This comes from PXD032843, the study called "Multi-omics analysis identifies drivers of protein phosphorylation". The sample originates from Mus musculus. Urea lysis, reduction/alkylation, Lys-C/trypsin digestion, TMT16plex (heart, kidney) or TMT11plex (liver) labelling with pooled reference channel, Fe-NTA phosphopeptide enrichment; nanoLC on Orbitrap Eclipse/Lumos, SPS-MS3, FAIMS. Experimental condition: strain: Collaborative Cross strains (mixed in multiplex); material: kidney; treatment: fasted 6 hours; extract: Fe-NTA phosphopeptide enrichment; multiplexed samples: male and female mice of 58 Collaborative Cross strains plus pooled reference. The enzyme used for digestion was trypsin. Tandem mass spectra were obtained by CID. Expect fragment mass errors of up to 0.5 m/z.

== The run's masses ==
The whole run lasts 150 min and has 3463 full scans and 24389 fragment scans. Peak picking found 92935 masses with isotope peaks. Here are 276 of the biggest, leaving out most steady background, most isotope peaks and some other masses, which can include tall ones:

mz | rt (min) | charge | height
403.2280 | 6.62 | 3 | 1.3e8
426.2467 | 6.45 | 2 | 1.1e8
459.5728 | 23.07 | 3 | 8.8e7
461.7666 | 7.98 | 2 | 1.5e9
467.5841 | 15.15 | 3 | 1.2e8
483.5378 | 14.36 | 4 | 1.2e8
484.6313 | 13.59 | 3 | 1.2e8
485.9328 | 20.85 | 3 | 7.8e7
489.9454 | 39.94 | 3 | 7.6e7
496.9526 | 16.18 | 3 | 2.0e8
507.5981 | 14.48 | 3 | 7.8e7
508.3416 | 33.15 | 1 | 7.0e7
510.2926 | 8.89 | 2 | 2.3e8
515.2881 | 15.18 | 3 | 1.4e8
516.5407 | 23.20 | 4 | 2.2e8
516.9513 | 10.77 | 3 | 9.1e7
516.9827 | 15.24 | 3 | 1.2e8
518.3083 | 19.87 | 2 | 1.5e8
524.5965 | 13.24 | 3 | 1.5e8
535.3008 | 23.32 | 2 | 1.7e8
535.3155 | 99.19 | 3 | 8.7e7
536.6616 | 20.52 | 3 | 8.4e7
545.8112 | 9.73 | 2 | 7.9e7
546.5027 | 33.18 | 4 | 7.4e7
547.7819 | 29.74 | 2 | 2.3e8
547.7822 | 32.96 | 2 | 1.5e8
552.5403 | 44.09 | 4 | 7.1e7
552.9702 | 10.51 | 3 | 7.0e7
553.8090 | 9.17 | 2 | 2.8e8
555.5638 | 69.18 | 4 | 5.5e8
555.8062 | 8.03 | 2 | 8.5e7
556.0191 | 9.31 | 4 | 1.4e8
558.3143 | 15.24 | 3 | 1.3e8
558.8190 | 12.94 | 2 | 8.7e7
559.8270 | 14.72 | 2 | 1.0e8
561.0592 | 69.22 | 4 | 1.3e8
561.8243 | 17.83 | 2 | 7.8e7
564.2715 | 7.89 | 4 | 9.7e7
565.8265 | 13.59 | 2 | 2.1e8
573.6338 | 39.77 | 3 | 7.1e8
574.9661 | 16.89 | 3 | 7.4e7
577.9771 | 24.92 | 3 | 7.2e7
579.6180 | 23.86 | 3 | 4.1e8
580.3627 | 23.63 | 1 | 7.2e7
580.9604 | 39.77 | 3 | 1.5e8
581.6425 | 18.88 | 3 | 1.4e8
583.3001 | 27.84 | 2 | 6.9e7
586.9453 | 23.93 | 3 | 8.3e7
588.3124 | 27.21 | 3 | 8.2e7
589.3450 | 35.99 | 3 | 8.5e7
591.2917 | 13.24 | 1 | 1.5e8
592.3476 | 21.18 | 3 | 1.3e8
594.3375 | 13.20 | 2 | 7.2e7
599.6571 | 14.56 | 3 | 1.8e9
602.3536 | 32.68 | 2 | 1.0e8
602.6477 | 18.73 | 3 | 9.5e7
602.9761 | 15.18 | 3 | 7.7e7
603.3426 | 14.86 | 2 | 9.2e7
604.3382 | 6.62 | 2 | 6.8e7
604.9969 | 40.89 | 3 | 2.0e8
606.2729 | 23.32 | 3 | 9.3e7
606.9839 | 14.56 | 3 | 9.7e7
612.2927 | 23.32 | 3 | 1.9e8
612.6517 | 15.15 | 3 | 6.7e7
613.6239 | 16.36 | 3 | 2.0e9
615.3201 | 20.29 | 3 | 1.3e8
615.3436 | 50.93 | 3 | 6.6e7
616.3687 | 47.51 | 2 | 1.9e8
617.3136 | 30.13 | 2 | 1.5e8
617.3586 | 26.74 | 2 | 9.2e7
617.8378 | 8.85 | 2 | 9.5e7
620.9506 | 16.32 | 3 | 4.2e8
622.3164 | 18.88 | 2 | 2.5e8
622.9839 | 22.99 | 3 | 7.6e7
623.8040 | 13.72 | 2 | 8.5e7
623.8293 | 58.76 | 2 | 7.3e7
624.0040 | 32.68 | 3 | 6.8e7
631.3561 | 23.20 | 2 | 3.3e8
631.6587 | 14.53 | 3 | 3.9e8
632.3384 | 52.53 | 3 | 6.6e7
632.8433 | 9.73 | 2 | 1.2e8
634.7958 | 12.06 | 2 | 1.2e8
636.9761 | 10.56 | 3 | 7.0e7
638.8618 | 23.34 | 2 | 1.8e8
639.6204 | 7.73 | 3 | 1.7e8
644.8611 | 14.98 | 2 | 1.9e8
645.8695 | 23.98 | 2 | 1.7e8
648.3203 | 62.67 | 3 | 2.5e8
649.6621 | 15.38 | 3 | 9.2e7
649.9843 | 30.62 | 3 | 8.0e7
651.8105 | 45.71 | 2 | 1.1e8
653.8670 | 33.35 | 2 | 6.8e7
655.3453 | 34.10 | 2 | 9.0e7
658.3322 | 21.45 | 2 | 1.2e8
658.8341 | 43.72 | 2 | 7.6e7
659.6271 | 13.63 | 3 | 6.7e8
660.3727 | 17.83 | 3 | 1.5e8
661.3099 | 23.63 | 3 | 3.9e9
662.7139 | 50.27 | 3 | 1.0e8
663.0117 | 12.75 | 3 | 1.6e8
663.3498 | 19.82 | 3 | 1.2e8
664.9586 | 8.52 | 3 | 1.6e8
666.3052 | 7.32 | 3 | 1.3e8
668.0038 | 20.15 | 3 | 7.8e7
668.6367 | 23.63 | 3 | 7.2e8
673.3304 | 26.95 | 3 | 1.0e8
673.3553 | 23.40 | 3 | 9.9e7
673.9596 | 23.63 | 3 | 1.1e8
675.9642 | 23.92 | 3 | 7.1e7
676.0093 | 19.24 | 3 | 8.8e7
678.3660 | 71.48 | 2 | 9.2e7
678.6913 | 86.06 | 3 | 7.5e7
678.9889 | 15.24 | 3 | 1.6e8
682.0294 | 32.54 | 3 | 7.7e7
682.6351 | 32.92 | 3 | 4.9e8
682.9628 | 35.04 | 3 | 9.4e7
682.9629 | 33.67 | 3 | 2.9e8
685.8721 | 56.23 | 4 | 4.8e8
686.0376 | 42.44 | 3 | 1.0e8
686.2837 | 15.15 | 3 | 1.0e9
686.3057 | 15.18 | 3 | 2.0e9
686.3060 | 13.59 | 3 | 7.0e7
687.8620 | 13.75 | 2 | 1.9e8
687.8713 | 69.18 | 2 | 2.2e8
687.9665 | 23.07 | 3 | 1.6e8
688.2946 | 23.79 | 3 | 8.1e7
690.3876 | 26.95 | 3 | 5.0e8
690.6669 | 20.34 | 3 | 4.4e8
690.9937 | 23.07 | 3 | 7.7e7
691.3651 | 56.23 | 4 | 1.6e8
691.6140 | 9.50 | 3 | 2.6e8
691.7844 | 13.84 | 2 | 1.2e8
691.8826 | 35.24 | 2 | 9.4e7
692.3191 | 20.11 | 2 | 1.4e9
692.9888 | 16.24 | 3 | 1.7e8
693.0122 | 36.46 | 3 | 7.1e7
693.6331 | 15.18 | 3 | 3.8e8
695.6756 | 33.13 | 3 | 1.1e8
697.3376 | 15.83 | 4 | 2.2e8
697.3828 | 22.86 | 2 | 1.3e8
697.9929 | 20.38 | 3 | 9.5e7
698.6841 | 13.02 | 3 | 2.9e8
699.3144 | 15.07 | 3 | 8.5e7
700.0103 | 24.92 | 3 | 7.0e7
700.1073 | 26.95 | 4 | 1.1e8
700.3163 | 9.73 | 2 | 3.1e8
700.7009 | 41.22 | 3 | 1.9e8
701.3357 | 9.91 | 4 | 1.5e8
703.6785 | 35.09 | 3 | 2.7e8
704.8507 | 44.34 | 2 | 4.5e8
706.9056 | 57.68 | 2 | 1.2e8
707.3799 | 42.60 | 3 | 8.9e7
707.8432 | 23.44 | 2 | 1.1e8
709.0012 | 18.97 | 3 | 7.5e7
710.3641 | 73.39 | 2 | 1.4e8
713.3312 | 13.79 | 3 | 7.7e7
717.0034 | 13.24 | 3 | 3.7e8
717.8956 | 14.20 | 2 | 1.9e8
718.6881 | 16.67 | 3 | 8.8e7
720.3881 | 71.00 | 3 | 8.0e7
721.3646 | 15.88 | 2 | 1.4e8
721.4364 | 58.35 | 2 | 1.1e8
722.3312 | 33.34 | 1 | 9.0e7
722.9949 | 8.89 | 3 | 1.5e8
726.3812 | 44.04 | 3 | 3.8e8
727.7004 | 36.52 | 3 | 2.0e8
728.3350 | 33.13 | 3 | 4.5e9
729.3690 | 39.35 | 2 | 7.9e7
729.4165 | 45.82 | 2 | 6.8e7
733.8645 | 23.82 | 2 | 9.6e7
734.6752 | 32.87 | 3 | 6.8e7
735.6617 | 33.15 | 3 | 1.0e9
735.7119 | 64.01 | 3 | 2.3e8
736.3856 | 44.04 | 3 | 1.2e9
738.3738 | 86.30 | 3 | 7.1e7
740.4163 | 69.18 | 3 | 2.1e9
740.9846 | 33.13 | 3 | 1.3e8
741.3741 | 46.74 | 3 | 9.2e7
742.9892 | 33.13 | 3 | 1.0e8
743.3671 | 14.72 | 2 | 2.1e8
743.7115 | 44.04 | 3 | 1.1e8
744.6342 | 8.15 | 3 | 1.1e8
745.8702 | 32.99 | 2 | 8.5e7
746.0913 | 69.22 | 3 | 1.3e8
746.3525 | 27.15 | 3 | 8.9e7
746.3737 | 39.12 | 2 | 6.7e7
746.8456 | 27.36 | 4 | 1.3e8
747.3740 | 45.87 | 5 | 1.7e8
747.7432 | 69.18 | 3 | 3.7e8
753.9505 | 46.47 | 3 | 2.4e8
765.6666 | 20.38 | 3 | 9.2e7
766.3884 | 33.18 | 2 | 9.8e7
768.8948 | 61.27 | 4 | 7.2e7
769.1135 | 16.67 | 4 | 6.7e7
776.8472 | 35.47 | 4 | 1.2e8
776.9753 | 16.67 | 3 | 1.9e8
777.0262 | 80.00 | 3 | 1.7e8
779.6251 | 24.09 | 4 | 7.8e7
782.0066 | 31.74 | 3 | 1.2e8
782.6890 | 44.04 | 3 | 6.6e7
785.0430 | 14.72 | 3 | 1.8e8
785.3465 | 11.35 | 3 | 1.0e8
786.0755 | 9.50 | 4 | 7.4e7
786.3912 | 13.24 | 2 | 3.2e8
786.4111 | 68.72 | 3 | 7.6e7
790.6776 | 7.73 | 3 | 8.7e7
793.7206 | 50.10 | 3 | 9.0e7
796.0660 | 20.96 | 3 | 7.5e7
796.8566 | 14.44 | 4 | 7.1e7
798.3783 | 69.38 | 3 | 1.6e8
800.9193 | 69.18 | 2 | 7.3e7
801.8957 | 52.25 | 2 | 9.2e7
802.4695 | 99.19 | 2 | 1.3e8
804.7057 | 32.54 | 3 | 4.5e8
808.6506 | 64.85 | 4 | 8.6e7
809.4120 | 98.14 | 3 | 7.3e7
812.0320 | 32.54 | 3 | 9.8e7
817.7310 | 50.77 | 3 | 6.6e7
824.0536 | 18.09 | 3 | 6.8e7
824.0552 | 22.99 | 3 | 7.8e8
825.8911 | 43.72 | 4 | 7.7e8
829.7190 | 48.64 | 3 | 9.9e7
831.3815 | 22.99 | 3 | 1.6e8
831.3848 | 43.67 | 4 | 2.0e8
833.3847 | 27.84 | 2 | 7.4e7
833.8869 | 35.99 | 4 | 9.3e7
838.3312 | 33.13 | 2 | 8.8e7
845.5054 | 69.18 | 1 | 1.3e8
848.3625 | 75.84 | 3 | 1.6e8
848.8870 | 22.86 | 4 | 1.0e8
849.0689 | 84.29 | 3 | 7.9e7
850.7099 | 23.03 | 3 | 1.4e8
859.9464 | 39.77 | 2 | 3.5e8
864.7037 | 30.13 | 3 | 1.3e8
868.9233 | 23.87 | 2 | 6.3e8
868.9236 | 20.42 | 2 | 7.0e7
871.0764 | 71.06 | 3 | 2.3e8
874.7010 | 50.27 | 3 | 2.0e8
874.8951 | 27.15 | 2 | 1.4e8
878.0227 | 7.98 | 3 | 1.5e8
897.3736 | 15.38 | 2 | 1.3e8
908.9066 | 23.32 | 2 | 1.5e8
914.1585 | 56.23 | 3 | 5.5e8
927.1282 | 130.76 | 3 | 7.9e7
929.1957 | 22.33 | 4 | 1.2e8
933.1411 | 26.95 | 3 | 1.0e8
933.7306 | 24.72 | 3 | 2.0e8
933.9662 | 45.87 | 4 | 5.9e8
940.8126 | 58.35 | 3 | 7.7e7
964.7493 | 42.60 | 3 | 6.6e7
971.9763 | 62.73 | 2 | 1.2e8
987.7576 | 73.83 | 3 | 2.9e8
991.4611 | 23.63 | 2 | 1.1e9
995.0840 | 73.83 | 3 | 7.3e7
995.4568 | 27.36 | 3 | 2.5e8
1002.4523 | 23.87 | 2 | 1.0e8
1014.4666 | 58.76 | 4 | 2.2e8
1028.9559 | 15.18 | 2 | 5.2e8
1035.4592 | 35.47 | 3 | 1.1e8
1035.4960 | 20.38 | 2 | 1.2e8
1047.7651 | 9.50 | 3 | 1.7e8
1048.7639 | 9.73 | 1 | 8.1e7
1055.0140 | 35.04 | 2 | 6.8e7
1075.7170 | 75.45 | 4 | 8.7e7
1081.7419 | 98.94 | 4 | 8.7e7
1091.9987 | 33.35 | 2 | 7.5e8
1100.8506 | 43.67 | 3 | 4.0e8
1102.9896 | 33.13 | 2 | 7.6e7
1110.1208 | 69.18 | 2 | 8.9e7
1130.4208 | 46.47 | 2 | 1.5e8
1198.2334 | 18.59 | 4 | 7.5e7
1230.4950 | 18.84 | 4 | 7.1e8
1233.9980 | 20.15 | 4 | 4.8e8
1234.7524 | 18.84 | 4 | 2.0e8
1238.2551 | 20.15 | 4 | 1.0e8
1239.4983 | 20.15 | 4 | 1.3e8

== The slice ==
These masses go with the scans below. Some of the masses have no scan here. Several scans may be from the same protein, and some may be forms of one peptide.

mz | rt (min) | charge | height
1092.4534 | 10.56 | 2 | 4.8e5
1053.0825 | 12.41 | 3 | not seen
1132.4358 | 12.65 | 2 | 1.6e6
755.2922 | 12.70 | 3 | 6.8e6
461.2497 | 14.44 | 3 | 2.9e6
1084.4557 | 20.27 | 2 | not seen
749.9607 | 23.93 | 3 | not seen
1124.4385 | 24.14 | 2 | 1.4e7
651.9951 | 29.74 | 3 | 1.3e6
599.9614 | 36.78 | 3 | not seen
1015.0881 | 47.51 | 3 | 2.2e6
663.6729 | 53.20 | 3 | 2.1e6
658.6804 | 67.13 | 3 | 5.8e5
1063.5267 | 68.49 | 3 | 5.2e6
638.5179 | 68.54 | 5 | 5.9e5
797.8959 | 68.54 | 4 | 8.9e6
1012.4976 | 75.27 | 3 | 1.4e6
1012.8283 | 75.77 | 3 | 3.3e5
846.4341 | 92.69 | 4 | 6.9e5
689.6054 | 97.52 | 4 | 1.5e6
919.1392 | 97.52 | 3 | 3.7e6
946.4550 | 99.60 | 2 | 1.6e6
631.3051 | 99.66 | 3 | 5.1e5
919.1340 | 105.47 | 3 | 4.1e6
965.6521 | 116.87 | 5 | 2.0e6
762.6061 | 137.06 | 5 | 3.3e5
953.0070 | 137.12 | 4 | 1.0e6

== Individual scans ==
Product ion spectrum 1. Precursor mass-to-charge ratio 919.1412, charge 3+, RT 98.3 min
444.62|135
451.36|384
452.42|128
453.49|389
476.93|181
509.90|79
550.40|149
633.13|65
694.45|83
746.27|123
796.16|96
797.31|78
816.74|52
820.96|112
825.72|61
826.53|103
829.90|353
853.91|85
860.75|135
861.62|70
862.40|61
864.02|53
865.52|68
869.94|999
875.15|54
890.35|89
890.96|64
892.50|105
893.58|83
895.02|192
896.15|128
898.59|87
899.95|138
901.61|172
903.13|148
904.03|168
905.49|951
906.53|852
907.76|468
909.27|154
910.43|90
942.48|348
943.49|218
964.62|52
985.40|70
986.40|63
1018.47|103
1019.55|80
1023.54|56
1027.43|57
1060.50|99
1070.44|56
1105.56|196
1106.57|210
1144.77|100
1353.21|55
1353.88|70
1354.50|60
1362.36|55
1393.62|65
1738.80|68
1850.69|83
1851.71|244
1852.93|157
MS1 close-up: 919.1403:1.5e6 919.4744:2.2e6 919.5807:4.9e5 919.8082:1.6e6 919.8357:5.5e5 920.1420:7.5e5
What each peak is: 451.36 y1; 550.40 y2; 694.45 y4; 905.49 y6; 453.49 y6(2+); 509.90 y7(2+); 746.27 y11(2+); 942.48 b5; 1105.56 b6; 1393.62 b8; 898.59 y13-H2O(2+); 796.16 b10-H2O(2+); 452.42 y1 13C; 943.49 b5 13C
ID: [TMTpro]-FS[Phospho]PLLYC[Carbamidomethyl]QSQELPNGSVK[TMTpro] - 0.90 or [TMTpro]-FSPLLY[Phospho]C[Carbamidomethyl]QSQELPNGSVK[TMTpro] - 0.05

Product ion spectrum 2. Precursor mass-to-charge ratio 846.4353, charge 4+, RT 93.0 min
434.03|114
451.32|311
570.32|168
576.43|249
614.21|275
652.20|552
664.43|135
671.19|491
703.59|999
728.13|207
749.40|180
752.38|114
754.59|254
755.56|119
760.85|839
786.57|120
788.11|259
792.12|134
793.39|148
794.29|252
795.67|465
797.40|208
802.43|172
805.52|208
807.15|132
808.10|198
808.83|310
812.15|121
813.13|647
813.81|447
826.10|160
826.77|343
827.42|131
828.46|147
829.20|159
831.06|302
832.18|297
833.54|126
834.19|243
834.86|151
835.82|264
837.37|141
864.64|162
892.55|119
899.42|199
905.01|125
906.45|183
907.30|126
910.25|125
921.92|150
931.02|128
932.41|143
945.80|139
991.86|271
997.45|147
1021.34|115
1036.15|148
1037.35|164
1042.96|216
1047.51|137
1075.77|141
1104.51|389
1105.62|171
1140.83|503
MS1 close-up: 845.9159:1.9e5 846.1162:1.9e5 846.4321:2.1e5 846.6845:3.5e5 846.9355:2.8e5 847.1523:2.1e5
What each peak is: 664.43 y6; 793.39 y7; 906.45 y8; 1021.34 y9; 703.59 b7(2+); 826.77 b17(3+); 786.57 b9-H3PO4(2+); 434.03 b2(2+) or b1; 907.30 y8 13C
ID: [TMTpro]-EK[TMTpro]PELAEPS[Phospho]HLNGPSSDLEAAFLSR - 0.35 or [TMTpro]-EK[TMTpro]PELAEPSHLNGPSS[Phospho]DLEAAFLSR - 0.30 or [TMTpro]-EK[TMTpro]PELAEPSHLNGPS[Phospho]SDLEAAFLSR - 0.25

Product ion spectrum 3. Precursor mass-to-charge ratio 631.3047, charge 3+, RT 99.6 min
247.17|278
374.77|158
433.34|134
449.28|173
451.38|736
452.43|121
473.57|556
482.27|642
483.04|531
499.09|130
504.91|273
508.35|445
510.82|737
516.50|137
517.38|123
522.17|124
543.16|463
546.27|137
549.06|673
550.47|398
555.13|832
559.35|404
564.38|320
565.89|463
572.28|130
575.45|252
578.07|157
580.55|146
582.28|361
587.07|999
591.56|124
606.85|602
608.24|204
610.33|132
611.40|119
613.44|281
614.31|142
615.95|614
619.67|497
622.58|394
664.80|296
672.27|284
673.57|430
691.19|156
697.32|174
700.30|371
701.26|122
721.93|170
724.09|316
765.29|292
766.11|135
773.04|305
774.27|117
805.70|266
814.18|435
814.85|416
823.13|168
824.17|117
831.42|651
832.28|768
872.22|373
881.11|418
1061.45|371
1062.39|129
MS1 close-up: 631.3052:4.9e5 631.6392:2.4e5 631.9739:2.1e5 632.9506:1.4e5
What each peak is: 247.17 y2; 449.28 y4; 564.38 y5; 831.42 y8; 1061.45 b6; 608.24 b8(2+); 664.80 b9(2+); 773.04 b11(2+); 881.11 b13(2+); 546.27 y5-H2O; 559.35 b8-H3PO4(2+); 615.95 b9-H3PO4(2+); 673.57 b10-H3PO4(2+); 724.09 b11-H3PO4(2+); 1062.39 b6 13C
ID: [TMTpro]-NLS[Phospho]FTNPGLDTTDL - 0.70 or [TMTpro]-NLSFT[Phospho]NPGLDTTDL - 0.20

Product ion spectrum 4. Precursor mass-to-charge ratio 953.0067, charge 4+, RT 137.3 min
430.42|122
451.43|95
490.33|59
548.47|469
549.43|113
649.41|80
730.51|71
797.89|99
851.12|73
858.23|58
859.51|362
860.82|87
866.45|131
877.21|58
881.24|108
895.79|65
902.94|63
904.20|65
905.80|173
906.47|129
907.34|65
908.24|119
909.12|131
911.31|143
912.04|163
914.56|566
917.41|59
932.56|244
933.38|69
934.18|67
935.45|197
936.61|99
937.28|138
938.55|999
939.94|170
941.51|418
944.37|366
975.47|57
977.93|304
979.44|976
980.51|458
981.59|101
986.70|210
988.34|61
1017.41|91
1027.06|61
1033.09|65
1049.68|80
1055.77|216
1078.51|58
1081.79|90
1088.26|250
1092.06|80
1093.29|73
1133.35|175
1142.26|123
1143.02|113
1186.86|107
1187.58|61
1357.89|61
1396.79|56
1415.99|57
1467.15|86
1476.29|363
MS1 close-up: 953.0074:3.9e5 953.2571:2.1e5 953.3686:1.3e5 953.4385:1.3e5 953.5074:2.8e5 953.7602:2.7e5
What each peak is: 451.43 y1; 548.47 y2; 649.41 y3; 859.51 y5; 430.42 y5(2+); 1017.41 y7; 851.12 y14(2+); 1033.09 y17(2+); 1186.86 y20(2+); 912.04 y23(3+); 944.37 y24(3+); 866.45 b5; 979.44 b6; 986.70 b15(2+); 1396.79 b23(2+); 1467.15 b25-NH3(2+) or b25-H2O(2+); 549.43 y2 13C; 980.51 b6 13C
ID: [TMTpro]-GLDFEIPPPS[Phospho]PPLNLHELSGPAEGTPLTPK[TMTpro] - 0.85 or something unlisted - 0.15

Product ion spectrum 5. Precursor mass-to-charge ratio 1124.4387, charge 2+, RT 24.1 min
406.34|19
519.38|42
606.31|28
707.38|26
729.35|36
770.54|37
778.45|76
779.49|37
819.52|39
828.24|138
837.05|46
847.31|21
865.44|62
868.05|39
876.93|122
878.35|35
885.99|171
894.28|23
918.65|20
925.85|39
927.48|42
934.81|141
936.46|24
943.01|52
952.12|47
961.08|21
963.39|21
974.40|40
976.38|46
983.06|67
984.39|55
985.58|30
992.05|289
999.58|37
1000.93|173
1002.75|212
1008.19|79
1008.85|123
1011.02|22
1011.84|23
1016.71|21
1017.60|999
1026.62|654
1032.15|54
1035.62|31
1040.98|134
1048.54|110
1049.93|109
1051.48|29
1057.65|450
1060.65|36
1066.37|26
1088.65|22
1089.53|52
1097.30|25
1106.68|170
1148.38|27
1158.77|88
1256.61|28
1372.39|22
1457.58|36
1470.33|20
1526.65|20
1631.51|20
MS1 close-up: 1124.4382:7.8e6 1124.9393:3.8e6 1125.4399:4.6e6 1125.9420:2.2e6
What each peak is: 992.05 y8; 1470.33 y12; 406.34 b1; 519.38 b2; 606.31 b3; 707.38 b4; 778.45 b5; 865.44 b6; 1089.53 b8; 1256.61 b9; 1457.58 b11; 934.81 b14(2+); 1049.93 b16(2+); 894.28 y8-H3PO4; 1148.38 y10-H3PO4; 1372.39 y12-H3PO4; 1631.51 y15-H3PO4; 1526.65 b12-H3PO4; 828.24 b13-H3PO4(2+); 885.99 b14-H3PO4(2+); 936.46 b15-H3PO4(2+); 1000.93 b16-H3PO4(2+); 1040.98 b16-H2O(2+); 779.49 b5 13C
ID: [TMTpro]-TLSTASHSS[Phospho]SNS[Phospho]EDTEM - 0.70 or [TMTpro]-TLSTASHS[Phospho]SSNS[Phospho]EDTEM - 0.10 or [TMTpro]-TLSTASHSS[Phospho]S[Phospho]NSEDTEM - 0.10 or [TMTpro]-TLSTASHSSS[Phospho]NS[Phospho]EDTEM - 0.05

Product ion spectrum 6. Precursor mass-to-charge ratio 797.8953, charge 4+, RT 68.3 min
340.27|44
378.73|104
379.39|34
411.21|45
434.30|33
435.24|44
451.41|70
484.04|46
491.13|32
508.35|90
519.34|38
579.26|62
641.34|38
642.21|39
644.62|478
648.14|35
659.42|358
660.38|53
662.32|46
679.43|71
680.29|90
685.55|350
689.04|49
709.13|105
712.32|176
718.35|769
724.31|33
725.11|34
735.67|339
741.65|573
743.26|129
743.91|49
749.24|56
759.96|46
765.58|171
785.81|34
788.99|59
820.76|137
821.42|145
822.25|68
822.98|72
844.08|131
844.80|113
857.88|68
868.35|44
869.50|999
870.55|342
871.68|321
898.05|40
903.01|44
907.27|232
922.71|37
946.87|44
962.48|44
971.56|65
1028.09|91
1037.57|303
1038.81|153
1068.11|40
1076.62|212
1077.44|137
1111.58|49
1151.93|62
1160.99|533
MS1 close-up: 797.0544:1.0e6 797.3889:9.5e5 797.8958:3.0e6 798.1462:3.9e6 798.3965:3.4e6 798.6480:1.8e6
What each peak is: 451.41 y1; 644.62 y9(2+); 820.76 y12(2+); 907.27 y14(2+); 971.56 y15(2+); 1028.09 y16(2+); 1076.62 y17(2+); 718.35 y17(3+); 1160.99 y19(2+); 844.08 y21(3+); 491.13 b2; 659.42 b4; 869.50 b6; 1037.57 b8; 743.26 y11-H3PO4(2+); 857.88 y14-H3PO4(2+); 1111.58 y19-H3PO4(2+); 641.34 b4-H2O; 378.73 b5(2+) or y4-H2O(2+); 685.55 y17-H3PO4(3+) or y16(3+); 709.13 y10(2+) or y18-H3PO4(3+); 712.32 y17-H2O(3+) or y17-NH3(3+); 741.65 y18(3+) or y19-H3PO4(3+); 660.38 b4 13C; 870.55 b6 13C
ID: [TMTpro]-EGPAPIPAPLEATGS[Phospho]EPTEDAEGHK[TMTpro] - 0.90 or [TMTpro]-EGPAPIPAPLEAT[Phospho]GSEPTEDAEGHK[TMTpro] - 0.05

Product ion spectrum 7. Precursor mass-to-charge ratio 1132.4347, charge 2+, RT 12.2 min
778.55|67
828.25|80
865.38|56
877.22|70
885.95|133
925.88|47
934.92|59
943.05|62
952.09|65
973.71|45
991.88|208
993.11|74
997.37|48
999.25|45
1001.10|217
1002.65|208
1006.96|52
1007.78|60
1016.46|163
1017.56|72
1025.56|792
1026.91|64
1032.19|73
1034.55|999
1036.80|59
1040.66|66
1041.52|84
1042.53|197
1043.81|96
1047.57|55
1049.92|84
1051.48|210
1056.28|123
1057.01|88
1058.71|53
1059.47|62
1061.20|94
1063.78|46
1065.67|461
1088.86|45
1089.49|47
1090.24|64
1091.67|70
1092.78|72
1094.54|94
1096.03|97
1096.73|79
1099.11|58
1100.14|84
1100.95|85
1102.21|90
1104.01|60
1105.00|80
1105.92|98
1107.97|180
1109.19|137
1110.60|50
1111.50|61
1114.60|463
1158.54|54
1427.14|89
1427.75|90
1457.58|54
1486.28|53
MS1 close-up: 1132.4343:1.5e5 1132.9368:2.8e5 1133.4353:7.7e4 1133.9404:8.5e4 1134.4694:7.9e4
What each peak is: 1486.28 y12; 778.55 b5; 865.38 b6; 1002.65 b7; 1089.49 b8; 1457.58 b11; 1049.92 b16(2+); 1158.54 b9-H3PO4; 885.95 b14-H3PO4(2+); 1001.10 b16-H3PO4(2+)
ID: [TMTpro]-TLSTASHSS[Phospho]SNS[Phospho]EDTEM[Oxidation] - 0.25 or [TMTpro]-TLSTASHSSS[Phospho]NS[Phospho]EDTEM[Oxidation] - 0.15 or [TMTpro]-TLSTASHS[Phospho]SSNS[Phospho]EDTEM[Oxidation] - 0.15 or [TMTpro]-TLSTASHSS[Phospho]S[Phospho]NSEDTEM[Oxidation] - 0.15 or something unlisted - 0.30

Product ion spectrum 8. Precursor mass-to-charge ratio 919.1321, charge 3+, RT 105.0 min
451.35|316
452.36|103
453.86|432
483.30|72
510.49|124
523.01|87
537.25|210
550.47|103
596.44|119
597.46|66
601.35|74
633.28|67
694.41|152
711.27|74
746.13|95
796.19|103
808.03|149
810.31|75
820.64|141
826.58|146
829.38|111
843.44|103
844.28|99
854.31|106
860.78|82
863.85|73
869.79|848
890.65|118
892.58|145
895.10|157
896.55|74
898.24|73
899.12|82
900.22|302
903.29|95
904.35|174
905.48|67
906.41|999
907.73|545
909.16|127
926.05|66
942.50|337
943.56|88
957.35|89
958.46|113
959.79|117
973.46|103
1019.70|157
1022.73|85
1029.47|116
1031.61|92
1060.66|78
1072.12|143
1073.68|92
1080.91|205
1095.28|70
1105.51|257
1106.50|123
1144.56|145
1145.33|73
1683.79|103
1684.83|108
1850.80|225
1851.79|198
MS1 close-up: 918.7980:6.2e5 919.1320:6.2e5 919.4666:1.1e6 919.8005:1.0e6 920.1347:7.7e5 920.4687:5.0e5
Same precursor as scan 1, but 7 min later. The peaks in common include scan 1's b5, b6, y1, y2, y4 and y11(2+).
What each peak is: 451.35 y1; 550.47 y2; 694.41 y4; 746.13 y11(2+); 907.73 y13(2+); 829.38 b4; 942.50 b5; 1105.51 b6; 633.28 b7(2+); 869.79 b11(2+); 1850.80 b12; 1031.61 b14(2+); 601.35 b2-H2O; 820.64 b11-H3PO4(2+); 1022.73 b14-H2O(2+); 452.36 y1 13C; 943.56 b5 13C; 1106.50 b6 13C; 1851.79 b12 13C
ID: [TMTpro]-FS[Phospho]PLLYC[Carbamidomethyl]QSQELPNGSVK[TMTpro] - 0.90

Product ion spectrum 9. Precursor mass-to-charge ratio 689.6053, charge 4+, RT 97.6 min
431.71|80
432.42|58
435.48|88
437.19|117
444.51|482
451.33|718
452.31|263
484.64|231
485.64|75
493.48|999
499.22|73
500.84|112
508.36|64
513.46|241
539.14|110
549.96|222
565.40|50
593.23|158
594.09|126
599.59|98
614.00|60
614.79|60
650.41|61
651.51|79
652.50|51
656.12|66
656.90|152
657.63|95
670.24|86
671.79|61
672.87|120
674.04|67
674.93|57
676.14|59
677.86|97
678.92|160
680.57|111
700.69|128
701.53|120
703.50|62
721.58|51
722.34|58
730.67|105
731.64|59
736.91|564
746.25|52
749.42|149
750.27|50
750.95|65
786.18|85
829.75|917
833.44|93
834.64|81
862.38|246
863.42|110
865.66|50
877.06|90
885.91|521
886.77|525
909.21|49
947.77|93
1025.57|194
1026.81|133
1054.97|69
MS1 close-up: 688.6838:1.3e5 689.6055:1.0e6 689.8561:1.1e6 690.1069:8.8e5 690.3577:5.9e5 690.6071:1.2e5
What each peak is: 451.33 y1; 493.48 y6(2+); 549.96 y7(2+); 786.18 y11(2+); 749.42 b4; 862.38 b5; 1025.57 b6; 829.75 b11(2+); 885.91 b12(2+); 565.40 y8-H3PO4(2+); 672.87 y10-H3PO4(2+); 736.91 y11-H3PO4(2+); 877.06 b12-H2O(2+); 444.51 y6-H3PO4(2+) or y5(2+); 750.27 b4 13C; 863.42 b5 13C
ID: [TMTpro]-FSPLLYC[Carbamidomethyl]QSQELPNGS[Phospho]VK[TMTpro] - 0.99

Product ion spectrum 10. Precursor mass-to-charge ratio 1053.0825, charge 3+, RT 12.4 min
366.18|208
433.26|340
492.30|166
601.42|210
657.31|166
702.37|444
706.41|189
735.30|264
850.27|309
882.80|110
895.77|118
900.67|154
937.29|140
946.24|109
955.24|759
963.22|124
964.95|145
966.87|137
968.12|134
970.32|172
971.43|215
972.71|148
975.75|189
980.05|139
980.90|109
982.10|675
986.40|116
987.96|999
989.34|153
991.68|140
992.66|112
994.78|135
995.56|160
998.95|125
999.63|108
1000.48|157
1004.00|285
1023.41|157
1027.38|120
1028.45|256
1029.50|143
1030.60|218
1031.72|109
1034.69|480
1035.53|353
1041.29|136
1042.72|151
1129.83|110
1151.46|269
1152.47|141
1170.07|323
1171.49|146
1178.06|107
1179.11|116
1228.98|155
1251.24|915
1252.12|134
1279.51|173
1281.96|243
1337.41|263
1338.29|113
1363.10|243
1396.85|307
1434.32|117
What each peak is: 492.30 y4; 735.30 y7; 850.27 y8; 1151.46 y11; 1337.41 y13; 1129.83 y21(2+); 1363.10 y26(2+); 433.26 b1; 601.42 b3; 702.37 b4; 971.43 b7; 1004.00 b16(2+); 955.24 b16-H3PO4(2+); 1152.47 y11 13C; 1338.29 y13 13C
ID: [TMTpro]-QPATPTAAES[Phospho]S[Phospho]EGEGEEGDDGGETESR - 0.95

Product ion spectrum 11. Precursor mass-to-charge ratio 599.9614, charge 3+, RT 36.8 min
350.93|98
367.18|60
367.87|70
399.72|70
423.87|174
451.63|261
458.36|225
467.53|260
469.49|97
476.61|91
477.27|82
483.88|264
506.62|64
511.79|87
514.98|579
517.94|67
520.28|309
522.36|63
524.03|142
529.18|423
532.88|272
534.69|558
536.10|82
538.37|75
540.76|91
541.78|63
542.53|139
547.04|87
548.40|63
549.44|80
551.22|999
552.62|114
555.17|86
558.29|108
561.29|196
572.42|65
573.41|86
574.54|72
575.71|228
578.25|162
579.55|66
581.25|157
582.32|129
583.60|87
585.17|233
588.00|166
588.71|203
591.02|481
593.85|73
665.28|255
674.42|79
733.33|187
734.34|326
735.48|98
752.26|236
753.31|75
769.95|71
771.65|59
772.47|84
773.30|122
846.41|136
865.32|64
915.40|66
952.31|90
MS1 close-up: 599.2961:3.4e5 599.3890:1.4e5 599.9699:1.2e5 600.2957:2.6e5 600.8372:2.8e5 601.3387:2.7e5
What each peak is: 585.17 y5; 752.26 y6; 865.32 y7; 952.31 y8; 476.61 y8(2+); 548.40 b2; 733.33 b5; 846.41 b6; 524.03 b8(2+); 915.40 b7-H2O; 458.36 b7-H2O(2+); 514.98 b8-H2O(2+); 558.29 b9-H3PO4(2+); 520.28 a2; 753.31 y6 13C
ID: [TMTpro]-NEAGGLSLS[Phospho]PSPER - 0.70 or [TMTpro]-NEAGGLSLSPS[Phospho]PER - 0.30

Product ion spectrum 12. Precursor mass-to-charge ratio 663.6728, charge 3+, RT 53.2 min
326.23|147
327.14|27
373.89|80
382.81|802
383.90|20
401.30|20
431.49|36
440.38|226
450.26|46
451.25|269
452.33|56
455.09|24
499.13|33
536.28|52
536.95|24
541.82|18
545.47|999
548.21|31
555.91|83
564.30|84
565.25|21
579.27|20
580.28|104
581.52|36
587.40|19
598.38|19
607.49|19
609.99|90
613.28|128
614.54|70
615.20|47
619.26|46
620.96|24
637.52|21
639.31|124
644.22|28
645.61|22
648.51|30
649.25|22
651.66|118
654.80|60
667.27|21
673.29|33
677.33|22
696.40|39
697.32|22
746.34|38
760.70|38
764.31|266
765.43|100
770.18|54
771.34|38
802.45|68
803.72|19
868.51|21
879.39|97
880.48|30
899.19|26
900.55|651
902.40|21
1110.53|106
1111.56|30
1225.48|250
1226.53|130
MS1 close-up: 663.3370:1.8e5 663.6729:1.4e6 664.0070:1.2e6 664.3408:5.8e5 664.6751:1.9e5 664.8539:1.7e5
What each peak is: 451.25 y1; 580.28 y2; 667.27 y3; 764.31 y4; 382.81 y4(2+); 879.39 y5; 440.38 y5(2+); 545.47 y7(2+); 609.99 y8(2+); 499.13 b6(2+); 1110.53 b7; 555.91 b7(2+); 1225.48 b8; 746.34 y4-H2O; 536.28 y7-H2O(2+); 673.29 b4-H3PO4; 802.45 b5-H3PO4; 450.26 b6-H3PO4(2+); 564.30 b8-H3PO4(2+); 613.28 b8(2+) or b9-H3PO4(2+); 452.33 y1 13C; 765.43 y4 13C; 880.48 y5 13C; 1111.56 b7 13C; 1226.53 b8 13C
ID: [TMTpro]-GES[Phospho]IEPLDPSEK[TMTpro] - 0.99

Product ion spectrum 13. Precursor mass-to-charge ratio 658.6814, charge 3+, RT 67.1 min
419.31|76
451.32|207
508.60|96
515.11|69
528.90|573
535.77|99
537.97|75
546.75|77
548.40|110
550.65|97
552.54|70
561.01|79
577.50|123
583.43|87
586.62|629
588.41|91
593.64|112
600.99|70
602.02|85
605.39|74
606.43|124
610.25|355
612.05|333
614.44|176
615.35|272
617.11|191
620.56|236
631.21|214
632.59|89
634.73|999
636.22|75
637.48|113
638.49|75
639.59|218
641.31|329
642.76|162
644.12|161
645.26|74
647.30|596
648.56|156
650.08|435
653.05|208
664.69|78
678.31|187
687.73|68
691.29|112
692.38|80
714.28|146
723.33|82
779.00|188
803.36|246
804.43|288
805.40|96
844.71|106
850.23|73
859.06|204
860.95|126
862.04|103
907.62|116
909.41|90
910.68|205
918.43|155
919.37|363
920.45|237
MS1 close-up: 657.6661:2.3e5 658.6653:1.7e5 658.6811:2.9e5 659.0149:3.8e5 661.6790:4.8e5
What each peak is: 419.31 y3; 647.30 y5; 803.36 y7; 918.43 y8; 642.76 y11(2+); 678.31 y12(2+); 691.29 b4; 804.43 b5; 919.37 b6; 528.90 b7(2+); 586.62 b8(2+); 805.40 b5 13C; 920.45 b6 13C
ID: [TMTpro]-SVEALDHDGVVEMIR - 0.99

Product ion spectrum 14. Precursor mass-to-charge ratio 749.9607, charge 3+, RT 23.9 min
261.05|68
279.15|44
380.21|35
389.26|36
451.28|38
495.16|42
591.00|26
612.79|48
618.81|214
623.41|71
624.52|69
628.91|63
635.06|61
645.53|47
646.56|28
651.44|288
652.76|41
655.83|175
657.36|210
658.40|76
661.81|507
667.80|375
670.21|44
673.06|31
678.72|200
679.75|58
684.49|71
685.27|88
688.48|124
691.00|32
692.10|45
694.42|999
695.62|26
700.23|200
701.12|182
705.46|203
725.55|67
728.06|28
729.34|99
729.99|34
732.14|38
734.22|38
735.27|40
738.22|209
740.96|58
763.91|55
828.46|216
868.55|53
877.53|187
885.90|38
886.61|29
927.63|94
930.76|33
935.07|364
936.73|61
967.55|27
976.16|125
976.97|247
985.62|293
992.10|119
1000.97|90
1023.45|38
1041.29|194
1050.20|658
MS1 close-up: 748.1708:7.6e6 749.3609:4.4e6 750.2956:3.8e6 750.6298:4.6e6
What each peak is: 279.15 y2; 380.21 y3; 495.16 y4; 992.10 y8; 628.91 b9(2+); 729.34 b11(2+); 877.53 b13(2+); 935.07 b14(2+); 985.62 b15(2+); 1050.20 b16(2+); 261.05 y2-H2O; 623.41 b10-H3PO4(2+); 763.91 b12-H3PO4(2+); 828.46 b13-H3PO4(2+); 885.90 b14-H3PO4(2+); 936.73 b15-H3PO4(2+); 1000.97 b16-H3PO4(2+)
ID: [TMTpro]-TLS[Phospho]TASHSSSNS[Phospho]EDTEM - 0.40 or [TMTpro]-TLST[Phospho]ASHSSSNS[Phospho]EDTEM - 0.15 or [TMTpro]-TLSTAS[Phospho]HSSSNS[Phospho]EDTEM - 0.15 or [TMTpro]-T[Phospho]LSTASHSSSNS[Phospho]EDTEM - 0.15 or something unlisted - 0.15

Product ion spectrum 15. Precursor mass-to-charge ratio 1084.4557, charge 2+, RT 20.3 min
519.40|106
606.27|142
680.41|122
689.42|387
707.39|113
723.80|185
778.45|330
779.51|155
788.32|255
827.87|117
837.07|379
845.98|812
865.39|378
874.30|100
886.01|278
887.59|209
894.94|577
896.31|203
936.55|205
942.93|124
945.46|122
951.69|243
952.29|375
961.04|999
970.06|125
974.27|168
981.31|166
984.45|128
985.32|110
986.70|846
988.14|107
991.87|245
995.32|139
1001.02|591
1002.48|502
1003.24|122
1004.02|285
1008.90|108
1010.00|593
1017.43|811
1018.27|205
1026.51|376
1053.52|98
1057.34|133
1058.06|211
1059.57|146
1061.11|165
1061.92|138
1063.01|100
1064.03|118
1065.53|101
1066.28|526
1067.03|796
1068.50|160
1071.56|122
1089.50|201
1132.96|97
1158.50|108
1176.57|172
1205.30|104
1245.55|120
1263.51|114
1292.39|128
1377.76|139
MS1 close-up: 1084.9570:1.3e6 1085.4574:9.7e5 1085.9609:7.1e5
What each peak is: 519.40 b2; 606.27 b3; 707.39 b4; 778.45 b5; 865.39 b6; 1002.48 b7; 1089.50 b8; 1176.57 b9; 894.94 b14(2+); 1010.00 b16(2+); 981.31 y9-H3PO4; 1205.30 y11-H3PO4; 1292.39 y12-H3PO4; 689.42 b4-H2O; 984.45 b7-H2O; 1071.56 b8-H2O; 1158.50 b9-H2O; 1245.55 b10-H3PO4; 680.41 b11-H3PO4(2+); 845.98 b14-H3PO4(2+); 961.04 b16-H3PO4(2+); 779.51 b5 13C
ID: [TMTpro]-TLSTASHSSS[Phospho]NSEDTEM - 0.55 or [TMTpro]-TLSTASHSSSNS[Phospho]EDTEM - 0.35

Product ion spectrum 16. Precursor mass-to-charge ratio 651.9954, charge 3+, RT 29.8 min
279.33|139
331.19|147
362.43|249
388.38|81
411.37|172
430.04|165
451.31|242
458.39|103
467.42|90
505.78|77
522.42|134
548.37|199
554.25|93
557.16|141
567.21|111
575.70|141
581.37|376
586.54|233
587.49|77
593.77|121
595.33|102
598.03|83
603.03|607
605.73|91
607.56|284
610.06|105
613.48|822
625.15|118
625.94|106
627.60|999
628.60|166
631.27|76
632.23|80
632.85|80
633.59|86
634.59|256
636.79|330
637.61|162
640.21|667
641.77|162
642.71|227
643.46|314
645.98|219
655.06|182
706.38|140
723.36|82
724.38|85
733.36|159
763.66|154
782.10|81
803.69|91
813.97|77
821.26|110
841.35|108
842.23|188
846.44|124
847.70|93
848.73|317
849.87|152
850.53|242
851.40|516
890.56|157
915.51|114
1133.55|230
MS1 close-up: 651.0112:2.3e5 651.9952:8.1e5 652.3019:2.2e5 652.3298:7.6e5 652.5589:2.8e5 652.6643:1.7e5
What each peak is: 331.19 y2; 557.16 y4; 279.33 y4(2+); 724.38 y5; 821.26 y6; 411.37 y6(2+); 640.21 y11(2+); 548.37 b2; 733.36 b5; 846.44 b6; 467.42 b7(2+); 1133.55 b9; 567.21 b9(2+); 890.56 b14(2+); 706.38 y5-H2O; 723.36 y6-H3PO4; 505.78 y9-H3PO4(2+); 655.06 y13-H3PO4(2+); 458.39 b7-H2O(2+); 763.66 b13-H3PO4(2+); 841.35 b14-H3PO4(2+)
ID: [TMTpro]-NEAGGLSLSPS[Phospho]PERR - 0.95

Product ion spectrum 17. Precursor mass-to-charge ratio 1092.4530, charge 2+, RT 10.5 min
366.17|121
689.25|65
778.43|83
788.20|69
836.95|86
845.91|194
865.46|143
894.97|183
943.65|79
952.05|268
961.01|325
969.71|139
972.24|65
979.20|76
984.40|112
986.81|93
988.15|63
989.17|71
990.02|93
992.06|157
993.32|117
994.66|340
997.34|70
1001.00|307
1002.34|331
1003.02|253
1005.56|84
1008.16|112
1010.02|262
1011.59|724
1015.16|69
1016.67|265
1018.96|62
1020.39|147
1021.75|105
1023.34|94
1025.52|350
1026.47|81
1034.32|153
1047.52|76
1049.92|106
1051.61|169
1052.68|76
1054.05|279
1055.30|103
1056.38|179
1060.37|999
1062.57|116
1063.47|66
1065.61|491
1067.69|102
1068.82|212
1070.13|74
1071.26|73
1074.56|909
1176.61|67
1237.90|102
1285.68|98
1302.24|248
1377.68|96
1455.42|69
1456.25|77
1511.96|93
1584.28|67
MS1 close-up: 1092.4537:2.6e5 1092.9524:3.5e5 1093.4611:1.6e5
What each peak is: 1008.16 y8; 778.43 b5; 865.46 b6; 1002.34 b7; 1176.61 b9; 1377.68 b11; 894.97 b14(2+); 1010.02 b16(2+); 997.34 y9-H3PO4; 984.40 b7-H2O; 845.91 b14-H3PO4(2+); 961.01 b16-H3PO4(2+)
ID: [TMTpro]-TLSTASHSSSNS[Phospho]EDTEM[Oxidation] - 0.75 or [TMTpro]-TLSTASHSSS[Phospho]NSEDTEM[Oxidation] - 0.20

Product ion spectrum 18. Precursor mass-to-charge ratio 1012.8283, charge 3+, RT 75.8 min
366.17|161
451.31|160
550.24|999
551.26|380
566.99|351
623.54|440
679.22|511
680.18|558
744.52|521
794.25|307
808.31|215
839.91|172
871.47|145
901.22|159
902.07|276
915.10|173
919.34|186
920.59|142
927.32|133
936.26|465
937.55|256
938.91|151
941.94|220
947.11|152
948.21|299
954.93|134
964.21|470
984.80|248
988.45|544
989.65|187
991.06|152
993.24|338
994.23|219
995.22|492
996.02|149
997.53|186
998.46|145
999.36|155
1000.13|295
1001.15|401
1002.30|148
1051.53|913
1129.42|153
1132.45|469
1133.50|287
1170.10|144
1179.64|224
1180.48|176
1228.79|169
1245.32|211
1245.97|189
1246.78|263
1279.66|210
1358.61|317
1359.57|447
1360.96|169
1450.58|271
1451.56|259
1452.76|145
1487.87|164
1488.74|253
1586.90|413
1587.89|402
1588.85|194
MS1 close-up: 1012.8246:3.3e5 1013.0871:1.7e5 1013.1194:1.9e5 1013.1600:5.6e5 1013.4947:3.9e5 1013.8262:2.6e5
What each peak is: 550.24 y4; 679.22 y5; 808.31 y6; 936.26 y7; 1279.66 y10; 1450.58 y12; 839.91 y14(2+); 1245.97 y21(2+); 1132.45 b8; 1358.61 b10; 1487.87 b11; 744.52 b11(2+); 1586.90 b12; 794.25 b12(2+); 1001.15 b16(2+); 1179.64 b19(2+); 919.34 y7-NH3; 551.26 y4 13C; 1133.50 b8 13C; 1451.56 y12 13C; 1587.89 b12 13C
ID: [TMTpro]-AGLENEDVIIEVNGEN[Deamidated]VQEEPYDR - 0.40 or [TMTpro]-AGLENEDVIIEVN[Deamidated]GENVQEEPYDR - 0.20 or [TMTpro]-AGLENEDVIIEVNGENVQ[Deamidated]EEPYDR - 0.05 or something unlisted - 0.35

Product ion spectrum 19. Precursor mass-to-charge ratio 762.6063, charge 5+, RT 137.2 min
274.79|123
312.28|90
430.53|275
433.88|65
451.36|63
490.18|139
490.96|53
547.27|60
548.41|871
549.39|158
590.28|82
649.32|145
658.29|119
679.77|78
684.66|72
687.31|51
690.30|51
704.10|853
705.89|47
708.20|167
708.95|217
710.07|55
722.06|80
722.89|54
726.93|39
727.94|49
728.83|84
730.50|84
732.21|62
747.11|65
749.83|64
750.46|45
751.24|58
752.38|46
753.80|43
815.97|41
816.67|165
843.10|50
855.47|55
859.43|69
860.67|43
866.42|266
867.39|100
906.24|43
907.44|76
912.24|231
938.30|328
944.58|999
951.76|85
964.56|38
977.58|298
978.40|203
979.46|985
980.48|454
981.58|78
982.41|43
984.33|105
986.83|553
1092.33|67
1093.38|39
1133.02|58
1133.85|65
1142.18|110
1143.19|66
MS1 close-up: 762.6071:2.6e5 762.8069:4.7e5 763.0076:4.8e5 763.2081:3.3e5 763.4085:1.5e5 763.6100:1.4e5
The same neutral mass as scan 4, at another charge and at about the same time. A modification may sit on another residue here, which would move the fragments between the two sites. Recurring here: that scan's b5, b6, y1, y2, y3, y5, y5(2+) and y24(3+).
What each peak is: 451.36 y1; 548.41 y2; 274.79 y2(2+); 649.32 y3; 859.43 y5; 430.53 y5(2+); 944.58 y24(3+); 590.28 b3; 866.42 b5; 979.46 b6; 490.18 b6(2+); 549.39 y2 13C; 867.39 b5 13C; 980.48 b6 13C
ID: [TMTpro]-GLDFEIPPPSPPLNLHELSGPAEGT[Phospho]PLTPK[TMTpro] - 0.65 or [TMTpro]-GLDFEIPPPS[Phospho]PPLNLHELSGPAEGTPLTPK[TMTpro] - 0.15 or [TMTpro]-GLDFEIPPPSPPLNLHELS[Phospho]GPAEGTPLTPK[TMTpro] - 0.05

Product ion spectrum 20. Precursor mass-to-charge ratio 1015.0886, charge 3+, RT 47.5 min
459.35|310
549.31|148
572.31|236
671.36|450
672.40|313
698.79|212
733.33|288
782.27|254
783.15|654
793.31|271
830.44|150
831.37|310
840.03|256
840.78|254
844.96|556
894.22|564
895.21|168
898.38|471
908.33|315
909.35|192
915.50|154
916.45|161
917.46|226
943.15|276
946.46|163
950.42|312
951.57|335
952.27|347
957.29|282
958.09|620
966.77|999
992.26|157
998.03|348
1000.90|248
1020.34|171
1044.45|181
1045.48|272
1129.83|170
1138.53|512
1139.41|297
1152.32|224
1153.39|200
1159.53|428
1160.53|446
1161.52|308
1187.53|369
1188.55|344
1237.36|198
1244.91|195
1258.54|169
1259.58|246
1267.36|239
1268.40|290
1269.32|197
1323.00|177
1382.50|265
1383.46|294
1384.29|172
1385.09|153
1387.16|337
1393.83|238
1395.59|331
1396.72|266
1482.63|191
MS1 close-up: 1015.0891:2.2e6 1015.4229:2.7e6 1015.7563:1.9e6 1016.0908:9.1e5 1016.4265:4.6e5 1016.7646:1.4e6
What each peak is: 459.35 y4; 572.31 y5; 671.36 y6; 915.50 y8; 1044.45 y9; 1159.53 y10; 1258.54 y11; 1395.59 y12; 698.79 y12(2+); 831.37 y14(2+); 946.46 y16(2+); 549.31 b2; 793.31 b4; 908.33 b5; 1152.32 b7; 1267.36 b8; 1382.50 b9; 943.15 b13(2+); 1129.83 b16(2+); 840.03 y15-H3PO4(2+); 951.57 b14-H3PO4(2+); 782.27 y13(2+) or y14-H3PO4(2+); 909.35 b5 13C; 1153.39 b7 13C; 1396.72 y12 13C
ID: [TMTpro]-EDEDDEDDDVS[Phospho]HVDEEDVLGVQR - 0.99

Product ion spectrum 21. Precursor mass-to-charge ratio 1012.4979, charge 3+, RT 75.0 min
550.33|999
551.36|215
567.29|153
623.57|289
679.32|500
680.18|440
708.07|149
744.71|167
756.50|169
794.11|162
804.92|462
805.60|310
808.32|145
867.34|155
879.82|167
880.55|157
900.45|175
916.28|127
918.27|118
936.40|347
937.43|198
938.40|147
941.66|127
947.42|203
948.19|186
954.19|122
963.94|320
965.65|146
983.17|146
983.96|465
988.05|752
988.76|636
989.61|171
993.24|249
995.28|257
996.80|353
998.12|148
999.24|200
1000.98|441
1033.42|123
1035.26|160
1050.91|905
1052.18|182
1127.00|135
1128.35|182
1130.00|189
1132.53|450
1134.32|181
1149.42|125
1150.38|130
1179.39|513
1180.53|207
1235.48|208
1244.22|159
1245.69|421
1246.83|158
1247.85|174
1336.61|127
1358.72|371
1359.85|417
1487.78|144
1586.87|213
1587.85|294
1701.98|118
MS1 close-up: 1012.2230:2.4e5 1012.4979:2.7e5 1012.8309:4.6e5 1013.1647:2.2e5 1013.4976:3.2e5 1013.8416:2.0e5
What each peak is: 550.33 y4; 679.32 y5; 808.32 y6; 936.40 y7; 1149.42 y9; 1033.42 b7; 1132.53 b8; 1358.72 b10; 1487.78 b11; 1586.87 b12; 794.11 b12(2+); 879.82 b14(2+); 1000.98 b16(2+); 1050.91 b17(2+); 1179.39 b19(2+); 900.45 b6-H2O; 1245.69 b9 or y21(2+); 551.36 y4 13C; 937.43 y7 13C
ID: [TMTpro]-AGLENEDVIIEVNGENVQEEPYDR - 0.99

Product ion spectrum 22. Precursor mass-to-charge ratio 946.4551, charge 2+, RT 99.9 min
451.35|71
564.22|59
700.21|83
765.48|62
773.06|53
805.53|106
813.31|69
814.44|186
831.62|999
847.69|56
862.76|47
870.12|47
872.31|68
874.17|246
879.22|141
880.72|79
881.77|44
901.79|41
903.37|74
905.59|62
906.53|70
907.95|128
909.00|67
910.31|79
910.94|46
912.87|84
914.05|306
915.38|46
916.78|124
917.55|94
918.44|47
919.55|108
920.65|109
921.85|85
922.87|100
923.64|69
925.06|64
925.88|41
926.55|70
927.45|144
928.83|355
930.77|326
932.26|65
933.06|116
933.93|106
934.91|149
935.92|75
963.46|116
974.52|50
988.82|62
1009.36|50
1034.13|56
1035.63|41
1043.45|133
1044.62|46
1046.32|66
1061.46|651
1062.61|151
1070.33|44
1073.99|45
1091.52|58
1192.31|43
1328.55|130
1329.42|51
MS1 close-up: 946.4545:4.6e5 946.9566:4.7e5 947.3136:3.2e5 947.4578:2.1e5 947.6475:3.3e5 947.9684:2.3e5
What each peak is: 564.22 y5; 831.62 y8; 1061.46 b6; 1328.55 b9; 813.31 y8-H2O; 927.45 y9-H2O; 963.46 b6-H3PO4; 1043.45 b6-H2O; 919.55 a5; 1062.61 b6 13C; 1329.42 b9 13C
ID: [TMTpro]-NLS[Phospho]FTNPGLDTTDL - 0.55 or something unlisted - 0.45

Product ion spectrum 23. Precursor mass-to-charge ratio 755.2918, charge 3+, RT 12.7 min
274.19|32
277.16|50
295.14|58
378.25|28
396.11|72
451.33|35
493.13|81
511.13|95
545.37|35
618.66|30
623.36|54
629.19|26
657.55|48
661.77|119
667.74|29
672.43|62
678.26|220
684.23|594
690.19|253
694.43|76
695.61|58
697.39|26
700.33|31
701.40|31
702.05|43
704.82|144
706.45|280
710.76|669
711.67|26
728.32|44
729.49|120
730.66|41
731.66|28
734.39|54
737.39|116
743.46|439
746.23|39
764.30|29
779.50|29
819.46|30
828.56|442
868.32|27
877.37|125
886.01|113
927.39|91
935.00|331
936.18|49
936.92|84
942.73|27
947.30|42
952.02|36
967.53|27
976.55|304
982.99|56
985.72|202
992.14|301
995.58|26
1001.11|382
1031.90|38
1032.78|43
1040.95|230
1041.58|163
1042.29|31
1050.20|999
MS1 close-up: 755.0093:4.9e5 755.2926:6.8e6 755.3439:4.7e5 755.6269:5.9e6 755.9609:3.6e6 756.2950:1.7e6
What each peak is: 295.14 y2; 396.11 y3; 511.13 y4; 700.33 y11(2+); 743.46 y12(2+); 545.37 b8(2+); 672.43 b10(2+); 729.49 b11(2+); 877.37 b13(2+); 935.00 b14(2+); 985.72 b15(2+); 1050.20 b16(2+); 277.16 y2-H2O; 493.13 y4-H2O; 623.36 b10-H3PO4(2+); 828.56 b13-H3PO4(2+); 886.01 b14-H3PO4(2+); 976.55 b15-H2O(2+); 1001.11 b16-H3PO4(2+); 1040.95 b16-H2O(2+)
ID: [TMTpro]-TLSTASHSS[Phospho]SNS[Phospho]EDTEM[Oxidation] - 0.25 or [TMTpro]-TLSTASHSSS[Phospho]NS[Phospho]EDTEM[Oxidation] - 0.15 or [TMTpro]-T[Phospho]LSTASHSSSNS[Phospho]EDTEM[Oxidation] - 0.15 or [TMTpro]-TLS[Phospho]TASHSSSNS[Phospho]EDTEM[Oxidation] - 0.10 or something unlisted - 0.35

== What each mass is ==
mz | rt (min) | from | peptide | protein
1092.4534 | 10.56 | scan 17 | [TMTpro]-TLSTASHSSSNS[Phospho]EDTEM[Oxidation] (site uncertain) | Pdzk1
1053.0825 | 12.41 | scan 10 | [TMTpro]-QPATPTAAES[Phospho]S[Phospho]EGEGEEGDDGGETESR | Wrnip1
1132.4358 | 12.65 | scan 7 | [TMTpro]-TLSTASHSS[Phospho]SNS[Phospho]EDTEM[Oxidation] (only a guess) | Pdzk1, if the peptide is right
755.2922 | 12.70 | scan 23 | [TMTpro]-TLSTASHSS[Phospho]SNS[Phospho]EDTEM[Oxidation] (only a guess) | Pdzk1, if the peptide is right
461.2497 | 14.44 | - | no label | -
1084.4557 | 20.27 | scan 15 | [TMTpro]-TLSTASHSSS[Phospho]NSEDTEM (site uncertain) | Pdzk1
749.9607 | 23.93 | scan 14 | [TMTpro]-TLS[Phospho]TASHSSSNS[Phospho]EDTEM (only a guess) | Pdzk1, if the peptide is right
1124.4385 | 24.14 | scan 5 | [TMTpro]-TLSTASHSS[Phospho]SNS[Phospho]EDTEM (site uncertain) | Pdzk1
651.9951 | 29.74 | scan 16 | [TMTpro]-NEAGGLSLSPS[Phospho]PERR | Scarf2
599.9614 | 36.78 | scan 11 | [TMTpro]-NEAGGLSLS[Phospho]PSPER (site uncertain) | Scarf2
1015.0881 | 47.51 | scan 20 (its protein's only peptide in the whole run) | [TMTpro]-EDEDDEDDDVS[Phospho]HVDEEDVLGVQR | Pex14 (rests on one peptide)
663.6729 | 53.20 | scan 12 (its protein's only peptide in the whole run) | [TMTpro]-GES[Phospho]IEPLDPSEK[TMTpro] | Erbb3 (rests on one peptide)
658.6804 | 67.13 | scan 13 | [TMTpro]-SVEALDHDGVVEMIR | Pdzk1
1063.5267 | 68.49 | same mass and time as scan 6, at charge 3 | [TMTpro]-EGPAPIPAPLEATGS[Phospho]EPTEDAEGHK[TMTpro] (site uncertain) | Pdzk1
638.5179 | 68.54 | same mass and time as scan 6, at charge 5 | [TMTpro]-EGPAPIPAPLEATGS[Phospho]EPTEDAEGHK[TMTpro] (site uncertain) | Pdzk1
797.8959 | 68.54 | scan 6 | [TMTpro]-EGPAPIPAPLEATGS[Phospho]EPTEDAEGHK[TMTpro] (site uncertain) | Pdzk1
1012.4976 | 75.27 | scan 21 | [TMTpro]-AGLENEDVIIEVNGENVQEEPYDR | Pdzk1
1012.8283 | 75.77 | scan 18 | [TMTpro]-AGLENEDVIIEVNGEN[Deamidated]VQEEPYDR (only a guess) | Pdzk1, if the peptide is right
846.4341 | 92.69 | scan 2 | [TMTpro]-EK[TMTpro]PELAEPS[Phospho]HLNGPSSDLEAAFLSR (site uncertain) | Wnk1
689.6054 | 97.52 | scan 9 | [TMTpro]-FSPLLYC[Carbamidomethyl]QSQELPNGS[Phospho]VK[TMTpro] | Pdzk1
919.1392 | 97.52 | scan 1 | [TMTpro]-FS[Phospho]PLLYC[Carbamidomethyl]QSQELPNGSVK[TMTpro] (site uncertain) | Pdzk1
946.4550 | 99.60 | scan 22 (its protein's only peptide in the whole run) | [TMTpro]-NLS[Phospho]FTNPGLDTTDL (uncertain) | Cdhr2, if the peptide is right (rests on one peptide)
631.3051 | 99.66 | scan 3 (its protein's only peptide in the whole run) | [TMTpro]-NLS[Phospho]FTNPGLDTTDL (site uncertain) | Cdhr2 (rests on one peptide)
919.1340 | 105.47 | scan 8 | [TMTpro]-FS[Phospho]PLLYC[Carbamidomethyl]QSQELPNGSVK[TMTpro] | Pdzk1
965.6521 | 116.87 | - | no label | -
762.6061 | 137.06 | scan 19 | [TMTpro]-GLDFEIPPPSPPLNLHELSGPAEGT[Phospho]PLTPK[TMTpro] (site uncertain) | Srcin1
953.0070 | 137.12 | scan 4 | [TMTpro]-GLDFEIPPPS[Phospho]PPLNLHELSGPAEGTPLTPK[TMTpro] | Srcin1

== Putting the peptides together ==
- Scans 1, 5, 6, 8, 9, 13, 15, 17 and 21: 5 peptides of Na(+)/H(+) exchange regulatory cofactor NHE-RF3 (Pdzk1, Q9JIL4). These scans cover residues 295-309, 333-375, 415-438 and 503-519 of its 519 residues. Scans 7, 14, 18 and 23 may belong here too.
- Scans 11 and 16: 2 peptides of Scavenger receptor class F member 2 (Scarf2, P59222). These scans cover residues 630-644 of its 833 residues.